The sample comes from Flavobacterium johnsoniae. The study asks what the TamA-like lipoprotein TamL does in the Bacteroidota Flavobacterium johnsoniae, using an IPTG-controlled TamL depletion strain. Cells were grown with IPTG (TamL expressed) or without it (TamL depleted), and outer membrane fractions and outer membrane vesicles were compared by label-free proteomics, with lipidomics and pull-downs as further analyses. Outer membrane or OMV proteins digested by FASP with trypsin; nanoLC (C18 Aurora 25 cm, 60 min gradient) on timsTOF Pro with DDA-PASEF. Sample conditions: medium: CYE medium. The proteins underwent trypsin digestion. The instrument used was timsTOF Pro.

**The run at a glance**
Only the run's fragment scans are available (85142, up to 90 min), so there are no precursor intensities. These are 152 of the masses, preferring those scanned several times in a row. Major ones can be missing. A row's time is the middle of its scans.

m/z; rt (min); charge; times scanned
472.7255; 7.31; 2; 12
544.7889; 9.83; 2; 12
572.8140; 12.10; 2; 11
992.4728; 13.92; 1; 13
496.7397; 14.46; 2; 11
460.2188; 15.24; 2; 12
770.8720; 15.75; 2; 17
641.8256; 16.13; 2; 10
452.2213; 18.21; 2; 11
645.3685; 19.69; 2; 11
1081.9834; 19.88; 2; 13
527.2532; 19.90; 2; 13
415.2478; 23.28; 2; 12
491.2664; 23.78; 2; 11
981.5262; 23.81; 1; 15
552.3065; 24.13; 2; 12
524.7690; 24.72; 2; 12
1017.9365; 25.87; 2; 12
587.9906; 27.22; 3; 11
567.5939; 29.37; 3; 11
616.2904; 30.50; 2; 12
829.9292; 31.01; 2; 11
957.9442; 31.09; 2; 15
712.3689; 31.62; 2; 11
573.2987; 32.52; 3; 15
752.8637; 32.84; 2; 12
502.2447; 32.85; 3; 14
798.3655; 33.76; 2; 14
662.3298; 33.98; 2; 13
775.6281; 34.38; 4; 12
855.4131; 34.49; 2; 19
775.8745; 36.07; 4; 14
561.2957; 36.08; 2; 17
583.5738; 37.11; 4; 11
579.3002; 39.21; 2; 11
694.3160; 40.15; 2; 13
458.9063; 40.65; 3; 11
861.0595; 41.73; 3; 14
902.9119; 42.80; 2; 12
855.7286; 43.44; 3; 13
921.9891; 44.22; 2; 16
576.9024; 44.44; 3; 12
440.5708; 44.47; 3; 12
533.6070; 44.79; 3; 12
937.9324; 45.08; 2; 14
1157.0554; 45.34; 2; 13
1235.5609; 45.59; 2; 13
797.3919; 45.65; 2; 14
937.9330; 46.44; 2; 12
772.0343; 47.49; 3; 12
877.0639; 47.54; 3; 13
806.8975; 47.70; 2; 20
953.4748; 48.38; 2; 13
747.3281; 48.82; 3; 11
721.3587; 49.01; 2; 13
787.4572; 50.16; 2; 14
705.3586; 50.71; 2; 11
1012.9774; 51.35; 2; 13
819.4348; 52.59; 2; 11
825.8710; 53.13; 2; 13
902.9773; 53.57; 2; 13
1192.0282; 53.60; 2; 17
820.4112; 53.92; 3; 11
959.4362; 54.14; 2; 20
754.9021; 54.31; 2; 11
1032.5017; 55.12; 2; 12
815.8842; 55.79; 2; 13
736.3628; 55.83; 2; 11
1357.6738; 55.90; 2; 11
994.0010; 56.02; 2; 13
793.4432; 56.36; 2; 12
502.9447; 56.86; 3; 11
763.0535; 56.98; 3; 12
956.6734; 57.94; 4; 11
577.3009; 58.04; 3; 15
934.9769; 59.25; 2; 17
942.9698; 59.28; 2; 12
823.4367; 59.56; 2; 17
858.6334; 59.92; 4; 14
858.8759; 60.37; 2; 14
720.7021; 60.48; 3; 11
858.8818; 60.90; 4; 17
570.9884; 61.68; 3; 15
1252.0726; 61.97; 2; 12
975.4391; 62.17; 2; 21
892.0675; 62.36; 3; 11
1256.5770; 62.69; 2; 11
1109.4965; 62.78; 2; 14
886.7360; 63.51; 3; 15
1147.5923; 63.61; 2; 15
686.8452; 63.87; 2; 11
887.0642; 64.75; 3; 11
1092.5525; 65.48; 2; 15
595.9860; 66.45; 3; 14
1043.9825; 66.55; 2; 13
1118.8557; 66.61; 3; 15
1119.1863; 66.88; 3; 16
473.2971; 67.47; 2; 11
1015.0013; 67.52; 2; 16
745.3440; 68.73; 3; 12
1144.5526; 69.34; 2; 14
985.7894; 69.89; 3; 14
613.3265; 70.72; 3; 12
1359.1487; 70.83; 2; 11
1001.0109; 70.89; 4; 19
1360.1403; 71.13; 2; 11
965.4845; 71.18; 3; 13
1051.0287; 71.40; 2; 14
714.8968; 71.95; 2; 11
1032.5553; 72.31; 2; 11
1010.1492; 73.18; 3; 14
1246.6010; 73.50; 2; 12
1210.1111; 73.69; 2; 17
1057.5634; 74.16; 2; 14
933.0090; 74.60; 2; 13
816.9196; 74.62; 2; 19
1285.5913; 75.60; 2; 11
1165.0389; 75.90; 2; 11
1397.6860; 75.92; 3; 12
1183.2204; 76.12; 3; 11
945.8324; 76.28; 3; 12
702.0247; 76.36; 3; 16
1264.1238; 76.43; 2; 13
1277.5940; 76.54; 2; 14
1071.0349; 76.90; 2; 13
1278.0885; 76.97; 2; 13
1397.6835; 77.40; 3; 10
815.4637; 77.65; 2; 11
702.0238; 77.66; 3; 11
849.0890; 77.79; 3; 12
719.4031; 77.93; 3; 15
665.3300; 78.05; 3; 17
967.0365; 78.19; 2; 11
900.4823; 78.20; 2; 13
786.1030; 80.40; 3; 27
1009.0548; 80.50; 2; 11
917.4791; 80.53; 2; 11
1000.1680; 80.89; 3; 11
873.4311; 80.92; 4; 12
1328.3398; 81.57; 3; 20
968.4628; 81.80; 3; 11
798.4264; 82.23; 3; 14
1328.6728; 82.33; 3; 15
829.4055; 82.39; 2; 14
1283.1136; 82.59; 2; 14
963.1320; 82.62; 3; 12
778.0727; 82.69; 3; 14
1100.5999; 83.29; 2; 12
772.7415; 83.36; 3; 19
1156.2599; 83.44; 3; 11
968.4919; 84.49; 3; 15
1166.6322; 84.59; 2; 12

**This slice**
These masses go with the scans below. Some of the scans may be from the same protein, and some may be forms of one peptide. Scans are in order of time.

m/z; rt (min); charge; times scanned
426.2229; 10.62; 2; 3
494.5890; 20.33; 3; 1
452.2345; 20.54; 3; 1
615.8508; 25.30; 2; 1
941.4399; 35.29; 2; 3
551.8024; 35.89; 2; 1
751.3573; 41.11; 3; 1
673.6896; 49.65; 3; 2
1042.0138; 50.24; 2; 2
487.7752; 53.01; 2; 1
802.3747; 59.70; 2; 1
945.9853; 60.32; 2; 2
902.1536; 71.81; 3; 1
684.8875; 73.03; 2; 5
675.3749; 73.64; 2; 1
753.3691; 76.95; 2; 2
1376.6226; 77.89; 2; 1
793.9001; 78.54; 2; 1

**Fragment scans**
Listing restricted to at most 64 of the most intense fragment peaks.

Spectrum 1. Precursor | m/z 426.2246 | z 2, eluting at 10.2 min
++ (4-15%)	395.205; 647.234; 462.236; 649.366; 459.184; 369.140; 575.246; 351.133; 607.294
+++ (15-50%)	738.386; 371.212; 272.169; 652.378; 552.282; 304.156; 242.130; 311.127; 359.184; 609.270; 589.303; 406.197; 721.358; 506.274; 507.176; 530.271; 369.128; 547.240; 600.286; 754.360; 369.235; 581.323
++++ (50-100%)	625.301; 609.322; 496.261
Leading candidate: unknown

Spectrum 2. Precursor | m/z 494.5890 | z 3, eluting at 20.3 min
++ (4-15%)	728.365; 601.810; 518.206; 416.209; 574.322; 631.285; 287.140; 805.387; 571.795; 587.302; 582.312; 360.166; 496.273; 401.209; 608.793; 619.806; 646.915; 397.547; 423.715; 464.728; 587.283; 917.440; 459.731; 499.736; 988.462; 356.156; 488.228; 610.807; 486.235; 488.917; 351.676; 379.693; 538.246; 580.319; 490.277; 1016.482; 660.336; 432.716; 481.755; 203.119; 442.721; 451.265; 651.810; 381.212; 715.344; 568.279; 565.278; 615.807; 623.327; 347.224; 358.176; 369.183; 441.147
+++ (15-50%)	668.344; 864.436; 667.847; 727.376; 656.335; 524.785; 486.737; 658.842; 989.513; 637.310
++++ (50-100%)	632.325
Leading candidate: FATNALHAGHDVTK
Certainty: high
Competing matches: -
Protein: O-acetylhomoserine/O-acetylserine sulfhydrylase (Fjoh_1491, A5FJU3)
Fragment annotation:
mz,ion
632.33,y12²⁺
668.34,y13²⁺ iso1
864.44,y8
667.85,y13²⁺
727.38,y7
656.34,y6
524.79,y10²⁺
658.84,y13-H2O²⁺
608.79,b12-H2O²⁺
423.72,y8-H2O²⁺
488.92,precursor-NH3³⁺
432.72,y8²⁺
568.28,b11²⁺
623.33,y12-H2O²⁺
347.22,y3
358.18,ATNA internal
369.18,b7-H2O²⁺

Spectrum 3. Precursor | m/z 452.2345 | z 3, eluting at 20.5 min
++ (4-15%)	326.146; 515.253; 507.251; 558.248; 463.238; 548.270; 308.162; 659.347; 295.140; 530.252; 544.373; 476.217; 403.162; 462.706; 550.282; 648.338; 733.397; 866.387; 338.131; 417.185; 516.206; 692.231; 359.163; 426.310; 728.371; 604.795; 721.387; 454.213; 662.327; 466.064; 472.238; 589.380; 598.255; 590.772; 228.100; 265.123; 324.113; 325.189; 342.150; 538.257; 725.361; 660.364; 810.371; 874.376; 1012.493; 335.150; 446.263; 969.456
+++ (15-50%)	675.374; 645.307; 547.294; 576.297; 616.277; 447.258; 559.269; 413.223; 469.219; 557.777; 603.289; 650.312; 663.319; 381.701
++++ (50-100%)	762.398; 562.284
Leading candidate: QITSYSIDKDGK
Certainty: high
Competing matches: -
Protein: DUF306 domain-containing protein (Fjoh_0275, A5FNB6)
Fragment annotation:
mz,ion
762.40,y7
562.28,y5
675.37,y6
447.26,y4
381.70,y7²⁺
463.24,y8²⁺
548.27,y10-H2O²⁺
604.80,b11²⁺
662.33,b6-H2O
472.24,IDKD internal
325.19,b3-H2O
1012.49,y9

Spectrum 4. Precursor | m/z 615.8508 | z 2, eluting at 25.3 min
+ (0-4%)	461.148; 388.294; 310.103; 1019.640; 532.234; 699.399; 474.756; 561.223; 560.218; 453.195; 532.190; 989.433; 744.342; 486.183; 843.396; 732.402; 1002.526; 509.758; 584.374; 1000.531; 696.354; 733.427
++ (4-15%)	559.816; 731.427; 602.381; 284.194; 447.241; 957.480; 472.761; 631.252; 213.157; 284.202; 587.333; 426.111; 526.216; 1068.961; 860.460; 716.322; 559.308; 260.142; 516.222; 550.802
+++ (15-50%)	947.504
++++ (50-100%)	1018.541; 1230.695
Leading candidate: LVASEEDVIKK
Certainty: high
Competing matches: -
Protein: Peptidyl-prolyl cis-trans isomerase (gldI, Q8KRN4)
Fragment annotation:
mz,ion
1018.54,y9
1230.70,precursor
947.50,y8
731.43,y6
602.38,y5
284.19,b3
213.16,b2
860.46,y7
559.31,y10²⁺
550.80,y10-NH3²⁺
461.15,SEED internal
388.29,y3
744.34,b7
843.40,b8
584.37,y5-H2O
1000.53,y9-H2O

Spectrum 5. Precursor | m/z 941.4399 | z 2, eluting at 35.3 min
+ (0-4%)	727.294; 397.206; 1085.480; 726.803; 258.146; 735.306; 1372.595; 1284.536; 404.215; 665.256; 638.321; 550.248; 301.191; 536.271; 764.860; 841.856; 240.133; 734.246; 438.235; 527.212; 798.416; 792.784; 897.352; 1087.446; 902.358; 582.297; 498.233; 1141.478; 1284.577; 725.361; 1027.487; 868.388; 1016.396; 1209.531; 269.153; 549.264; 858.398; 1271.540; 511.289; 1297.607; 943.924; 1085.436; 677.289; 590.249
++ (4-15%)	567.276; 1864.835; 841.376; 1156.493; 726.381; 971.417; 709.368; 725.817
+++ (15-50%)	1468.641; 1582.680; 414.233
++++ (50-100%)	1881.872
Leading candidate: TVVNPSQANDMSAYQEK
Certainty: high
Competing matches: -
Protein: Ppx/GppA phosphatase family protein (SAMN05444388_10119, A0A1M5FMY7)
Fragment annotation:
mz,ion
1881.87,precursor
1468.64,y13
1582.68,y14
414.23,b4
567.28,y4
841.38,y15²⁺
1156.49,y10
726.38,b7
971.42,y8
725.82,y13-H2O²⁺
397.21,b4-NH3
258.15,y2-H2O
1284.54,y11
404.22,y3
638.32,y5
550.25,y4-NH3
498.23,PSQAN internal
549.26,y4-H2O
511.29,b5
1297.61,b13-H2O
677.29,y12-H2O²⁺

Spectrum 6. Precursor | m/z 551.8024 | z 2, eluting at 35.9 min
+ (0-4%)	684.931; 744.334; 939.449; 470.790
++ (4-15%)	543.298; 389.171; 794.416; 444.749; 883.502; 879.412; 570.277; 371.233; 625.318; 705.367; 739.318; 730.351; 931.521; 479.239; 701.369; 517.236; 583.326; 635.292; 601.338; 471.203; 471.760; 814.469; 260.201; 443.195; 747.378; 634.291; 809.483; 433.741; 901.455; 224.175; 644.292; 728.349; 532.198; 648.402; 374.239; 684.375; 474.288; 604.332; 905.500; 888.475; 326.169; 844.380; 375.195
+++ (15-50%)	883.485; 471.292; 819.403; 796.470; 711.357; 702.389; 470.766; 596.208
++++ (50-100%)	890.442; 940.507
Against scan 4, this peptide measures about 128.10 Da lighter. Recurring here: that scan's b7. Moved by the same mass: scan 4's y3 to 260.20 (y2 here), y5 to 474.29 (y4 here), y8 to 819.40 (y7 here), y9 to 890.44 (y8 here).
Leading candidate: LVASEEDVIK
Certainty: high
Competing matches: -
Protein: Peptidyl-prolyl cis-trans isomerase (gldI, Q8KRN4)
Fragment annotation:
mz,ion
890.44,y8
819.40,y7
543.30,precursor-NH3²⁺
371.23,b4
260.20,y2
474.29,y4
744.33,b7

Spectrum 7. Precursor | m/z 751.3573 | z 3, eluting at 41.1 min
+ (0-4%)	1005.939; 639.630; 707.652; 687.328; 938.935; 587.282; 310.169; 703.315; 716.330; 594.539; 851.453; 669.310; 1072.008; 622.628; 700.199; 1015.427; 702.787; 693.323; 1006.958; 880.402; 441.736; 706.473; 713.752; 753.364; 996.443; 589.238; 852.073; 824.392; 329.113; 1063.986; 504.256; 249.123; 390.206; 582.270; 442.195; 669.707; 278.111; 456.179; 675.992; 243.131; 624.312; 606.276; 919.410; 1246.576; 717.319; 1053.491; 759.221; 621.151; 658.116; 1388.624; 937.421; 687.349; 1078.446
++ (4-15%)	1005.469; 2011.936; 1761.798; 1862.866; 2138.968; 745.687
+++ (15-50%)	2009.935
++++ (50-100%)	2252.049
Leading candidate: LEFTDNKPNADKYENYYK
Certainty: high
Competing matches: -
Protein: Beta-1,3-glucanase-like protein (Fjoh_0200, A5FNI7)
Fragment annotation:
mz,ion
2252.05,precursor
2009.94,y16
1005.47,y16²⁺
1761.80,y14
1862.87,y15
2138.97,y17
745.69,precursor-NH3³⁺
587.28,y4
716.33,y5
996.44,y16-H2O²⁺
824.39,b14-H2O²⁺
390.21,b3
243.13,b2
606.28,b5
1053.49,b17²⁺
687.35,b12²⁺

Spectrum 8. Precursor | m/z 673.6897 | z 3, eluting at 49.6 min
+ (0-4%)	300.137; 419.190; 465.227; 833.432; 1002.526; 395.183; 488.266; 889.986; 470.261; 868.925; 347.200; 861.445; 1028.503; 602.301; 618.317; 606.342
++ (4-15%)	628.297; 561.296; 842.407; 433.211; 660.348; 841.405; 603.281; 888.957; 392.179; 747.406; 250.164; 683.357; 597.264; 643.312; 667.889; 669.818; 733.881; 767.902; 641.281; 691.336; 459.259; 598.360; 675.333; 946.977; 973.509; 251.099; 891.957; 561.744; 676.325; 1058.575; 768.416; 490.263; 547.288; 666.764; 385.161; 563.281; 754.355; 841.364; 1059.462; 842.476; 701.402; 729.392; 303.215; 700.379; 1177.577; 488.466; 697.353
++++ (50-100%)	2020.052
Leading candidate: KNIELMLQSTNSLKEDR
Certainty: fairly high
Competing matches: -
Protein: Hypothetical lipoprotein (Fjoh_1436, A5FJZ6)
Fragment annotation:
mz,ion
888.96,y15²⁺
747.41,y6
767.90,y13²⁺
598.36,b5
547.29,y4
842.48,b7
701.40,a6
729.39,b6
1177.58,y10
419.19,y3
861.45,y7

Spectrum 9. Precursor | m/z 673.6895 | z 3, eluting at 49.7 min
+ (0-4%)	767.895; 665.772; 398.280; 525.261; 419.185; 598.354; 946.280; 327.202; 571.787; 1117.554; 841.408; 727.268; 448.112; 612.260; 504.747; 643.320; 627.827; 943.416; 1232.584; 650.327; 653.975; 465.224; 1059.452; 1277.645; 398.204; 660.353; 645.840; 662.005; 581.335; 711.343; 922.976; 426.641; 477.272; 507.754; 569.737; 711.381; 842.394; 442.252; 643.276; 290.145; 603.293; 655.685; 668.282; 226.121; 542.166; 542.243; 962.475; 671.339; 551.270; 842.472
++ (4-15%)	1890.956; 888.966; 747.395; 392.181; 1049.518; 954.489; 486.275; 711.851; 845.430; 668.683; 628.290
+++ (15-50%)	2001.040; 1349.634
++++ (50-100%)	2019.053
The same precursor as scan 8 and at about the same time. Shared peaks include that scan's b5, b7, y3, y6, y13²⁺ and y15²⁺.
Leading candidate: KNIELMLQSTNSLKEDR
Certainty: high
Competing matches: -
Protein: Hypothetical lipoprotein (Fjoh_1436, A5FJZ6)
Fragment annotation:
mz,ion
2019.05,precursor
1890.96,y16
888.97,y15²⁺
747.40,y6
1049.52,y9
486.28,LMLQ internal
767.90,y13²⁺
525.26,y9²⁺
419.19,y3
598.35,b5
627.83,b11-H2O²⁺
645.84,y11²⁺
581.34,b5-NH3
711.34,y12²⁺
922.98,b16²⁺
711.38,b6-H2O
290.15,y2
226.12,b2-NH3
962.48,y8
671.34,b12-H2O²⁺
842.47,b7

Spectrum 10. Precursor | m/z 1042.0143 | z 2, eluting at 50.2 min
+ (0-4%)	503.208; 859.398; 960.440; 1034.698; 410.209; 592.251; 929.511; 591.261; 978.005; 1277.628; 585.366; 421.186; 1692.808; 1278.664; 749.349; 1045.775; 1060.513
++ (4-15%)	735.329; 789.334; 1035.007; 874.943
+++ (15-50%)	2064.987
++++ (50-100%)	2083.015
Leading candidate: QYVESQAAYNYYNTLKK
Certainty: fairly high
Competing matches: -
Protein: Hypothetical lipoprotein (Fjoh_1436, A5FJZ6)
Fragment annotation:
mz,ion
2083.02,precursor
735.33,b6
789.33,b7-NH3
503.21,b4-NH3
859.40,b8-H2O
960.44,b16-NH3²⁺
929.51,y7
1277.63,y10
585.37,y5-H2O
1692.81,y14

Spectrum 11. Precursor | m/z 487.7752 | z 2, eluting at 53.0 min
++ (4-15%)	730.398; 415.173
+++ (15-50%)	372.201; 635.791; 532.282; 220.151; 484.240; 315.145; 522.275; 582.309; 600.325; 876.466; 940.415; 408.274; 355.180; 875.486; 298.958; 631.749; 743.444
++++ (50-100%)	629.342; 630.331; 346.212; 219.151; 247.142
Leading candidate: VFVPAWQK
Certainty: high
Competing matches: -
Protein: Beta-1,3-glucanase-like protein (Fjoh_0200, A5FNI7)
Fragment annotation:
mz,ion
629.34,y5
346.21,b3
219.15,a2
247.14,b2
532.28,y4
875.49,y7

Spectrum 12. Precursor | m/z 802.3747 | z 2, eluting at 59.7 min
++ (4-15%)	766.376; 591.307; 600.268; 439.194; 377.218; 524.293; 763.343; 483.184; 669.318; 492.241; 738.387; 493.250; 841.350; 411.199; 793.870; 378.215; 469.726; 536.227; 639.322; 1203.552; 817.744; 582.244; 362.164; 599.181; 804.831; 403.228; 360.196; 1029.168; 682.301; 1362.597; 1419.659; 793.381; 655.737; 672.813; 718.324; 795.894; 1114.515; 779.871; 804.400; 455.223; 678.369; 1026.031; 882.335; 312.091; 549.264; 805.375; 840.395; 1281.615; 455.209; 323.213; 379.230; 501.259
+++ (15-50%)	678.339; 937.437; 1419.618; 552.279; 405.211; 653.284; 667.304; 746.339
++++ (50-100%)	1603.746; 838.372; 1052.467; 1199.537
Leading candidate: IAGYFDVC(cam)SVSTER
Certainty: high
Competing matches: -
Protein: Hypothetical lipoprotein (Fjoh_1436, A5FJZ6)
Fragment annotation:
mz,ion
1603.75,precursor
838.37,y7
1052.47,y9
1199.54,b11
678.34,y6
937.44,y8
1419.62,y12
552.28,b5
405.21,b4
667.30,b6
766.38,b7
591.31,y5
600.27,y10²⁺
439.19,AGYF internal
377.22,a4
483.18,GYFD internal
492.24,y4
1362.60,y11

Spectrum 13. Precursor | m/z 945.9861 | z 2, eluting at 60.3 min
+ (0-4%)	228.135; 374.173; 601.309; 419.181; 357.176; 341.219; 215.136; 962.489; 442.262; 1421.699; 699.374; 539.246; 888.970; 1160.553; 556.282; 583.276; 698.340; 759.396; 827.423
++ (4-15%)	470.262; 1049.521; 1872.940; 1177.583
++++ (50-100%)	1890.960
Against scan 9, this peptide measures about 128.09 Da lighter. Recurring here: that scan's y3, y8, y9 and y15²⁺. Shifted by that mass: scan 9's b5 to 470.26 (b4 here).
Leading candidate: NIELMLQSTNSLKEDR
Certainty: high
Competing matches: -
Protein: Hypothetical lipoprotein (Fjoh_1436, A5FJZ6)
Fragment annotation:
mz,ion
1890.96,precursor
470.26,b4
1049.52,y9
1177.58,y10
228.14,b2
374.17,ELM internal
601.31,b5
419.18,y3
357.18,b3
962.49,y8
1421.70,y12
888.97,y15²⁺
1160.55,y10-NH3
759.40,y13-NH3²⁺

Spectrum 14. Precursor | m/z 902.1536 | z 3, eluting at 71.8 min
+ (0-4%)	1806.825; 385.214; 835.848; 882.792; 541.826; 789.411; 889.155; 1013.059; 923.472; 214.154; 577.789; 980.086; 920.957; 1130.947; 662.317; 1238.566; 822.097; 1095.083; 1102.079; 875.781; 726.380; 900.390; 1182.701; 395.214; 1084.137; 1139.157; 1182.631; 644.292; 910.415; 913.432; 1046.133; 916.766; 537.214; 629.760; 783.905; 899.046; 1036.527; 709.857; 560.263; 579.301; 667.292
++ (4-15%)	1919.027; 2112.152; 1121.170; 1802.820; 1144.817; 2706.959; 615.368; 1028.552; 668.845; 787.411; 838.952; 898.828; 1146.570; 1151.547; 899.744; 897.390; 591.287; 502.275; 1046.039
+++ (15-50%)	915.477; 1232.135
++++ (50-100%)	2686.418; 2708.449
Leading candidate: QITSYSIDKDGKLNLIQGDIPVMR
Certainty: fairly high
Competing matches: -
Protein: DUF306 domain-containing protein (Fjoh_0275, A5FNB6)
Fragment annotation:
mz,ion
915.48,y8
1232.14,y22²⁺
2112.15,y19
615.37,y5
1028.55,y9
668.85,b12²⁺
787.41,y7
838.95,b15²⁺
1151.55,b10
502.28,y4
1013.06,y18²⁺
214.15,a2
662.32,b6-H2O
1102.08,b20²⁺
1036.53,b9

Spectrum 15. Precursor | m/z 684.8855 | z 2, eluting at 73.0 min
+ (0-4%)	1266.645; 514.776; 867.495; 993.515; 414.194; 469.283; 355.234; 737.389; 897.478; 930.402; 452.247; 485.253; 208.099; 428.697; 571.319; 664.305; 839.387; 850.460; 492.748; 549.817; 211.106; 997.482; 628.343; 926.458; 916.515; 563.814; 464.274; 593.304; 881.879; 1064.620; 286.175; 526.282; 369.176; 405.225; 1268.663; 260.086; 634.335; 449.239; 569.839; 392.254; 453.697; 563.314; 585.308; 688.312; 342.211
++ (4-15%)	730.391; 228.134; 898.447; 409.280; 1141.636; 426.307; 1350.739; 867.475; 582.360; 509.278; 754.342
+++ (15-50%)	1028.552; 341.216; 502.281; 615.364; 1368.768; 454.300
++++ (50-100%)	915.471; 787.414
Compared with scan 14, this peptide measures about 1335.68 Da lighter. Shared peaks include that scan's y4, y5, y7, y8 and y9.
Leading candidate: LNLIQGDIPVMR
Certainty: high
Competing matches: -
Protein: DUF306 domain-containing protein (Fjoh_0275, A5FNB6)
Fragment annotation:
mz,ion
915.47,y8
787.41,y7
1028.55,y9
341.22,b3
502.28,y4
615.36,y5
1368.77,precursor
454.30,b4
730.39,y6
228.13,b2
898.45,y8-NH3
1141.64,y10
426.31,a4
582.36,b5
514.78,y9²⁺
867.50,b8
414.19,IQGD internal
355.23,LIQ internal
737.39,b7-NH3
485.25,y4-NH3
571.32,y10²⁺
850.46,b8-NH3
211.11,b2-NH3
628.34,y11²⁺
405.23,y3
449.24,y8-H2O²⁺

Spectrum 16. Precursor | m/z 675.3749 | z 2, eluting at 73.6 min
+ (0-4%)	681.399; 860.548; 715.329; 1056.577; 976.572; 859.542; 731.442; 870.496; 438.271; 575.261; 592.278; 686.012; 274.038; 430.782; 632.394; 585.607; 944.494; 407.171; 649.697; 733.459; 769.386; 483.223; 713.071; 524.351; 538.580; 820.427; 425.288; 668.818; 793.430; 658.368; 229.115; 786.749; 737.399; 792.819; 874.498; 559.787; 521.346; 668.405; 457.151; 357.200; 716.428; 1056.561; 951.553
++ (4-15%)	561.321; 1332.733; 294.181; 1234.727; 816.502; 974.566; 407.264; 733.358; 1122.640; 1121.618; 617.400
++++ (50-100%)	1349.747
Leading candidate: DLFDKNPLLFK
Certainty: high
Competing matches: -
Protein: Ppx/GppA phosphatase family protein (SAMN05444388_10119, A0A1M5FMY7)
Fragment annotation:
mz,ion
1349.75,precursor
561.32,y9²⁺
294.18,y2
1234.73,y10
974.57,y8
407.26,y3
733.36,b6
1121.62,y9
617.40,y5
715.33,b6-H2O
1056.58,b9
859.54,y7
731.44,y6
438.27,NPLL internal
229.12,b2

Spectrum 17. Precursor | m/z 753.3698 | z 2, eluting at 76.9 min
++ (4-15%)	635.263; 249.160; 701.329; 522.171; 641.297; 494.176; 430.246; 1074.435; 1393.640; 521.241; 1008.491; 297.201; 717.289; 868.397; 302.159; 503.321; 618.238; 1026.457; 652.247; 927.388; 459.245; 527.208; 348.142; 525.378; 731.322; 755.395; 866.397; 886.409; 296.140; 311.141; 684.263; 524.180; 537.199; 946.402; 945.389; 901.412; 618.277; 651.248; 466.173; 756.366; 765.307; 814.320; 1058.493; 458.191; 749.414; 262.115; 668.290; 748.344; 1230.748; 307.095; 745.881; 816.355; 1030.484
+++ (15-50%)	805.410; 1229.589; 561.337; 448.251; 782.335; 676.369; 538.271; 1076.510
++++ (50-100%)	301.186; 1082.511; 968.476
Leading candidate: IYFNYEDLFPGK
Certainty: high
Competing matches: -
Protein: Hypothetical lipoprotein (Fjoh_1436, A5FJZ6)
Fragment annotation:
mz,ion
301.19,y3
1082.51,y9
968.48,y8
805.41,y7
1229.59,y10
561.34,y5
448.25,y4
676.37,y6
538.27,b4
249.16,a2
701.33,b5
430.25,y4-H2O
521.24,b4-NH3
927.39,b7-H2O
311.14,YF internal
945.39,b7
1058.49,b8
1030.48,a8

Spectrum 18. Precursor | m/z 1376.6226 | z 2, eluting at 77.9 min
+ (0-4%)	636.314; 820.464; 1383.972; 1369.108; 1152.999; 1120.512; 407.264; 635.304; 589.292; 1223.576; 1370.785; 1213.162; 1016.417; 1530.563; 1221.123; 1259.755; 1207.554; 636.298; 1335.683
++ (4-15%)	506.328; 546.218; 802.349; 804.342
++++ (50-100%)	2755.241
Leading candidate: SLTFGEEGPTTMMFC(cam)EGGGEQVFLK
Certainty: fairly high
Competing matches: -
Protein: DUF306 domain-containing protein (Fjoh_0275, A5FNB6)
Fragment annotation:
mz,ion
506.33,y4
820.46,y7
1120.51,b11
407.26,y3
635.30,b6
1223.58,y11

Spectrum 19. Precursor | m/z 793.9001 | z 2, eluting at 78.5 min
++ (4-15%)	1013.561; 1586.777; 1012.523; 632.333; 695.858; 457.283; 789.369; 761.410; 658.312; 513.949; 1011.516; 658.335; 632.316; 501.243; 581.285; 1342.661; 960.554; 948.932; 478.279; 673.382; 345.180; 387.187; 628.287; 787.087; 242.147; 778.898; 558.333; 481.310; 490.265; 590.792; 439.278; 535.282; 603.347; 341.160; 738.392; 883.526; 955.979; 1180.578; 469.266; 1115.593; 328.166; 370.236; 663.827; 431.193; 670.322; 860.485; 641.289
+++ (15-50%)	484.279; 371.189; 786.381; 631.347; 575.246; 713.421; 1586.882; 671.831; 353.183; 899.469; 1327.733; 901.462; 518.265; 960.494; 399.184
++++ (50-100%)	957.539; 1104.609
Leading candidate: none found
Part of the spectrum fits: IEQLFPFPVEQIK, charge 2, m/z 794.44; its peaks: b4 484.28, b5 631.35, y6 713.42, y7 860.49, y8 957.54, y9 1104.61

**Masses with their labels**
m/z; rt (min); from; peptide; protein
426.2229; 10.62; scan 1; unknown; -
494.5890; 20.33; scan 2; FATNALHAGHDVTK; O-acetylhomoserine/O-acetylserine sulfhydrylase (A5FJU3)
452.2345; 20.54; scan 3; QITSYSIDKDGK; DUF306 domain-containing protein (A5FNB6)
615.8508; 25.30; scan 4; LVASEEDVIKK; gldI
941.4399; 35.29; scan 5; TVVNPSQANDMSAYQEK; Ppx/GppA phosphatase family protein (A0A1M5FMY7)
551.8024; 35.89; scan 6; LVASEEDVIK; gldI
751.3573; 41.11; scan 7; LEFTDNKPNADKYENYYK; Beta-1,3-glucanase-like protein (A5FNI7)
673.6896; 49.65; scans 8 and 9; KNIELMLQSTNSLKEDR; Hypothetical lipoprotein (A5FJZ6)
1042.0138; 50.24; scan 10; QYVESQAAYNYYNTLKK; Hypothetical lipoprotein (A5FJZ6)
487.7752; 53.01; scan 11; VFVPAWQK; Beta-1,3-glucanase-like protein (A5FNI7)
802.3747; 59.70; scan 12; IAGYFDVC(cam)SVSTER; Hypothetical lipoprotein (A5FJZ6)
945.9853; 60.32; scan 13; NIELMLQSTNSLKEDR; Hypothetical lipoprotein (A5FJZ6)
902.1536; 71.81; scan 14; QITSYSIDKDGKLNLIQGDIPVMR; DUF306 domain-containing protein (A5FNB6)
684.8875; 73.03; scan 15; LNLIQGDIPVMR; DUF306 domain-containing protein (A5FNB6)
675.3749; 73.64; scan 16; DLFDKNPLLFK; Ppx/GppA phosphatase family protein (A0A1M5FMY7)
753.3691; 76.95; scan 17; IYFNYEDLFPGK; Hypothetical lipoprotein (A5FJZ6)
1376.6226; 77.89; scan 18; SLTFGEEGPTTMMFC(cam)EGGGEQVFLK; DUF306 domain-containing protein (A5FNB6)
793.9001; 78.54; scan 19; unknown; -

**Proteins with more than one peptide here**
- Scans 3, 14, 15 and 18: 4 peptides of DUF306 domain-containing protein (Fjoh_0275, A5FNB6). These scans cover residues 87-111 and 115-138 of its 145 residues.
- Scans 4 and 6: 2 peptides of Peptidyl-prolyl cis-trans isomerase (gldI, Q8KRN4). These scans cover residues 48-58 of its 218 residues.
- Scans 5 and 16: 2 peptides of Ppx/GppA phosphatase family protein (SAMN05444388_10119, A0A1M5FMY7). These scans cover residues 205-221 and 235-245 of its 364 residues.
- Scans 7 and 11: 2 peptides of Beta-1,3-glucanase-like protein (Fjoh_0200, A5FNI7). These scans cover residues 88-105 and 360-367 of its 726 residues.
- Scans 8, 9, 10, 12, 13 and 17: 5 peptides of Hypothetical lipoprotein (Fjoh_1436, A5FJZ6). These scans cover residues 209-225, 250-266 and 296-321 of its 397 residues.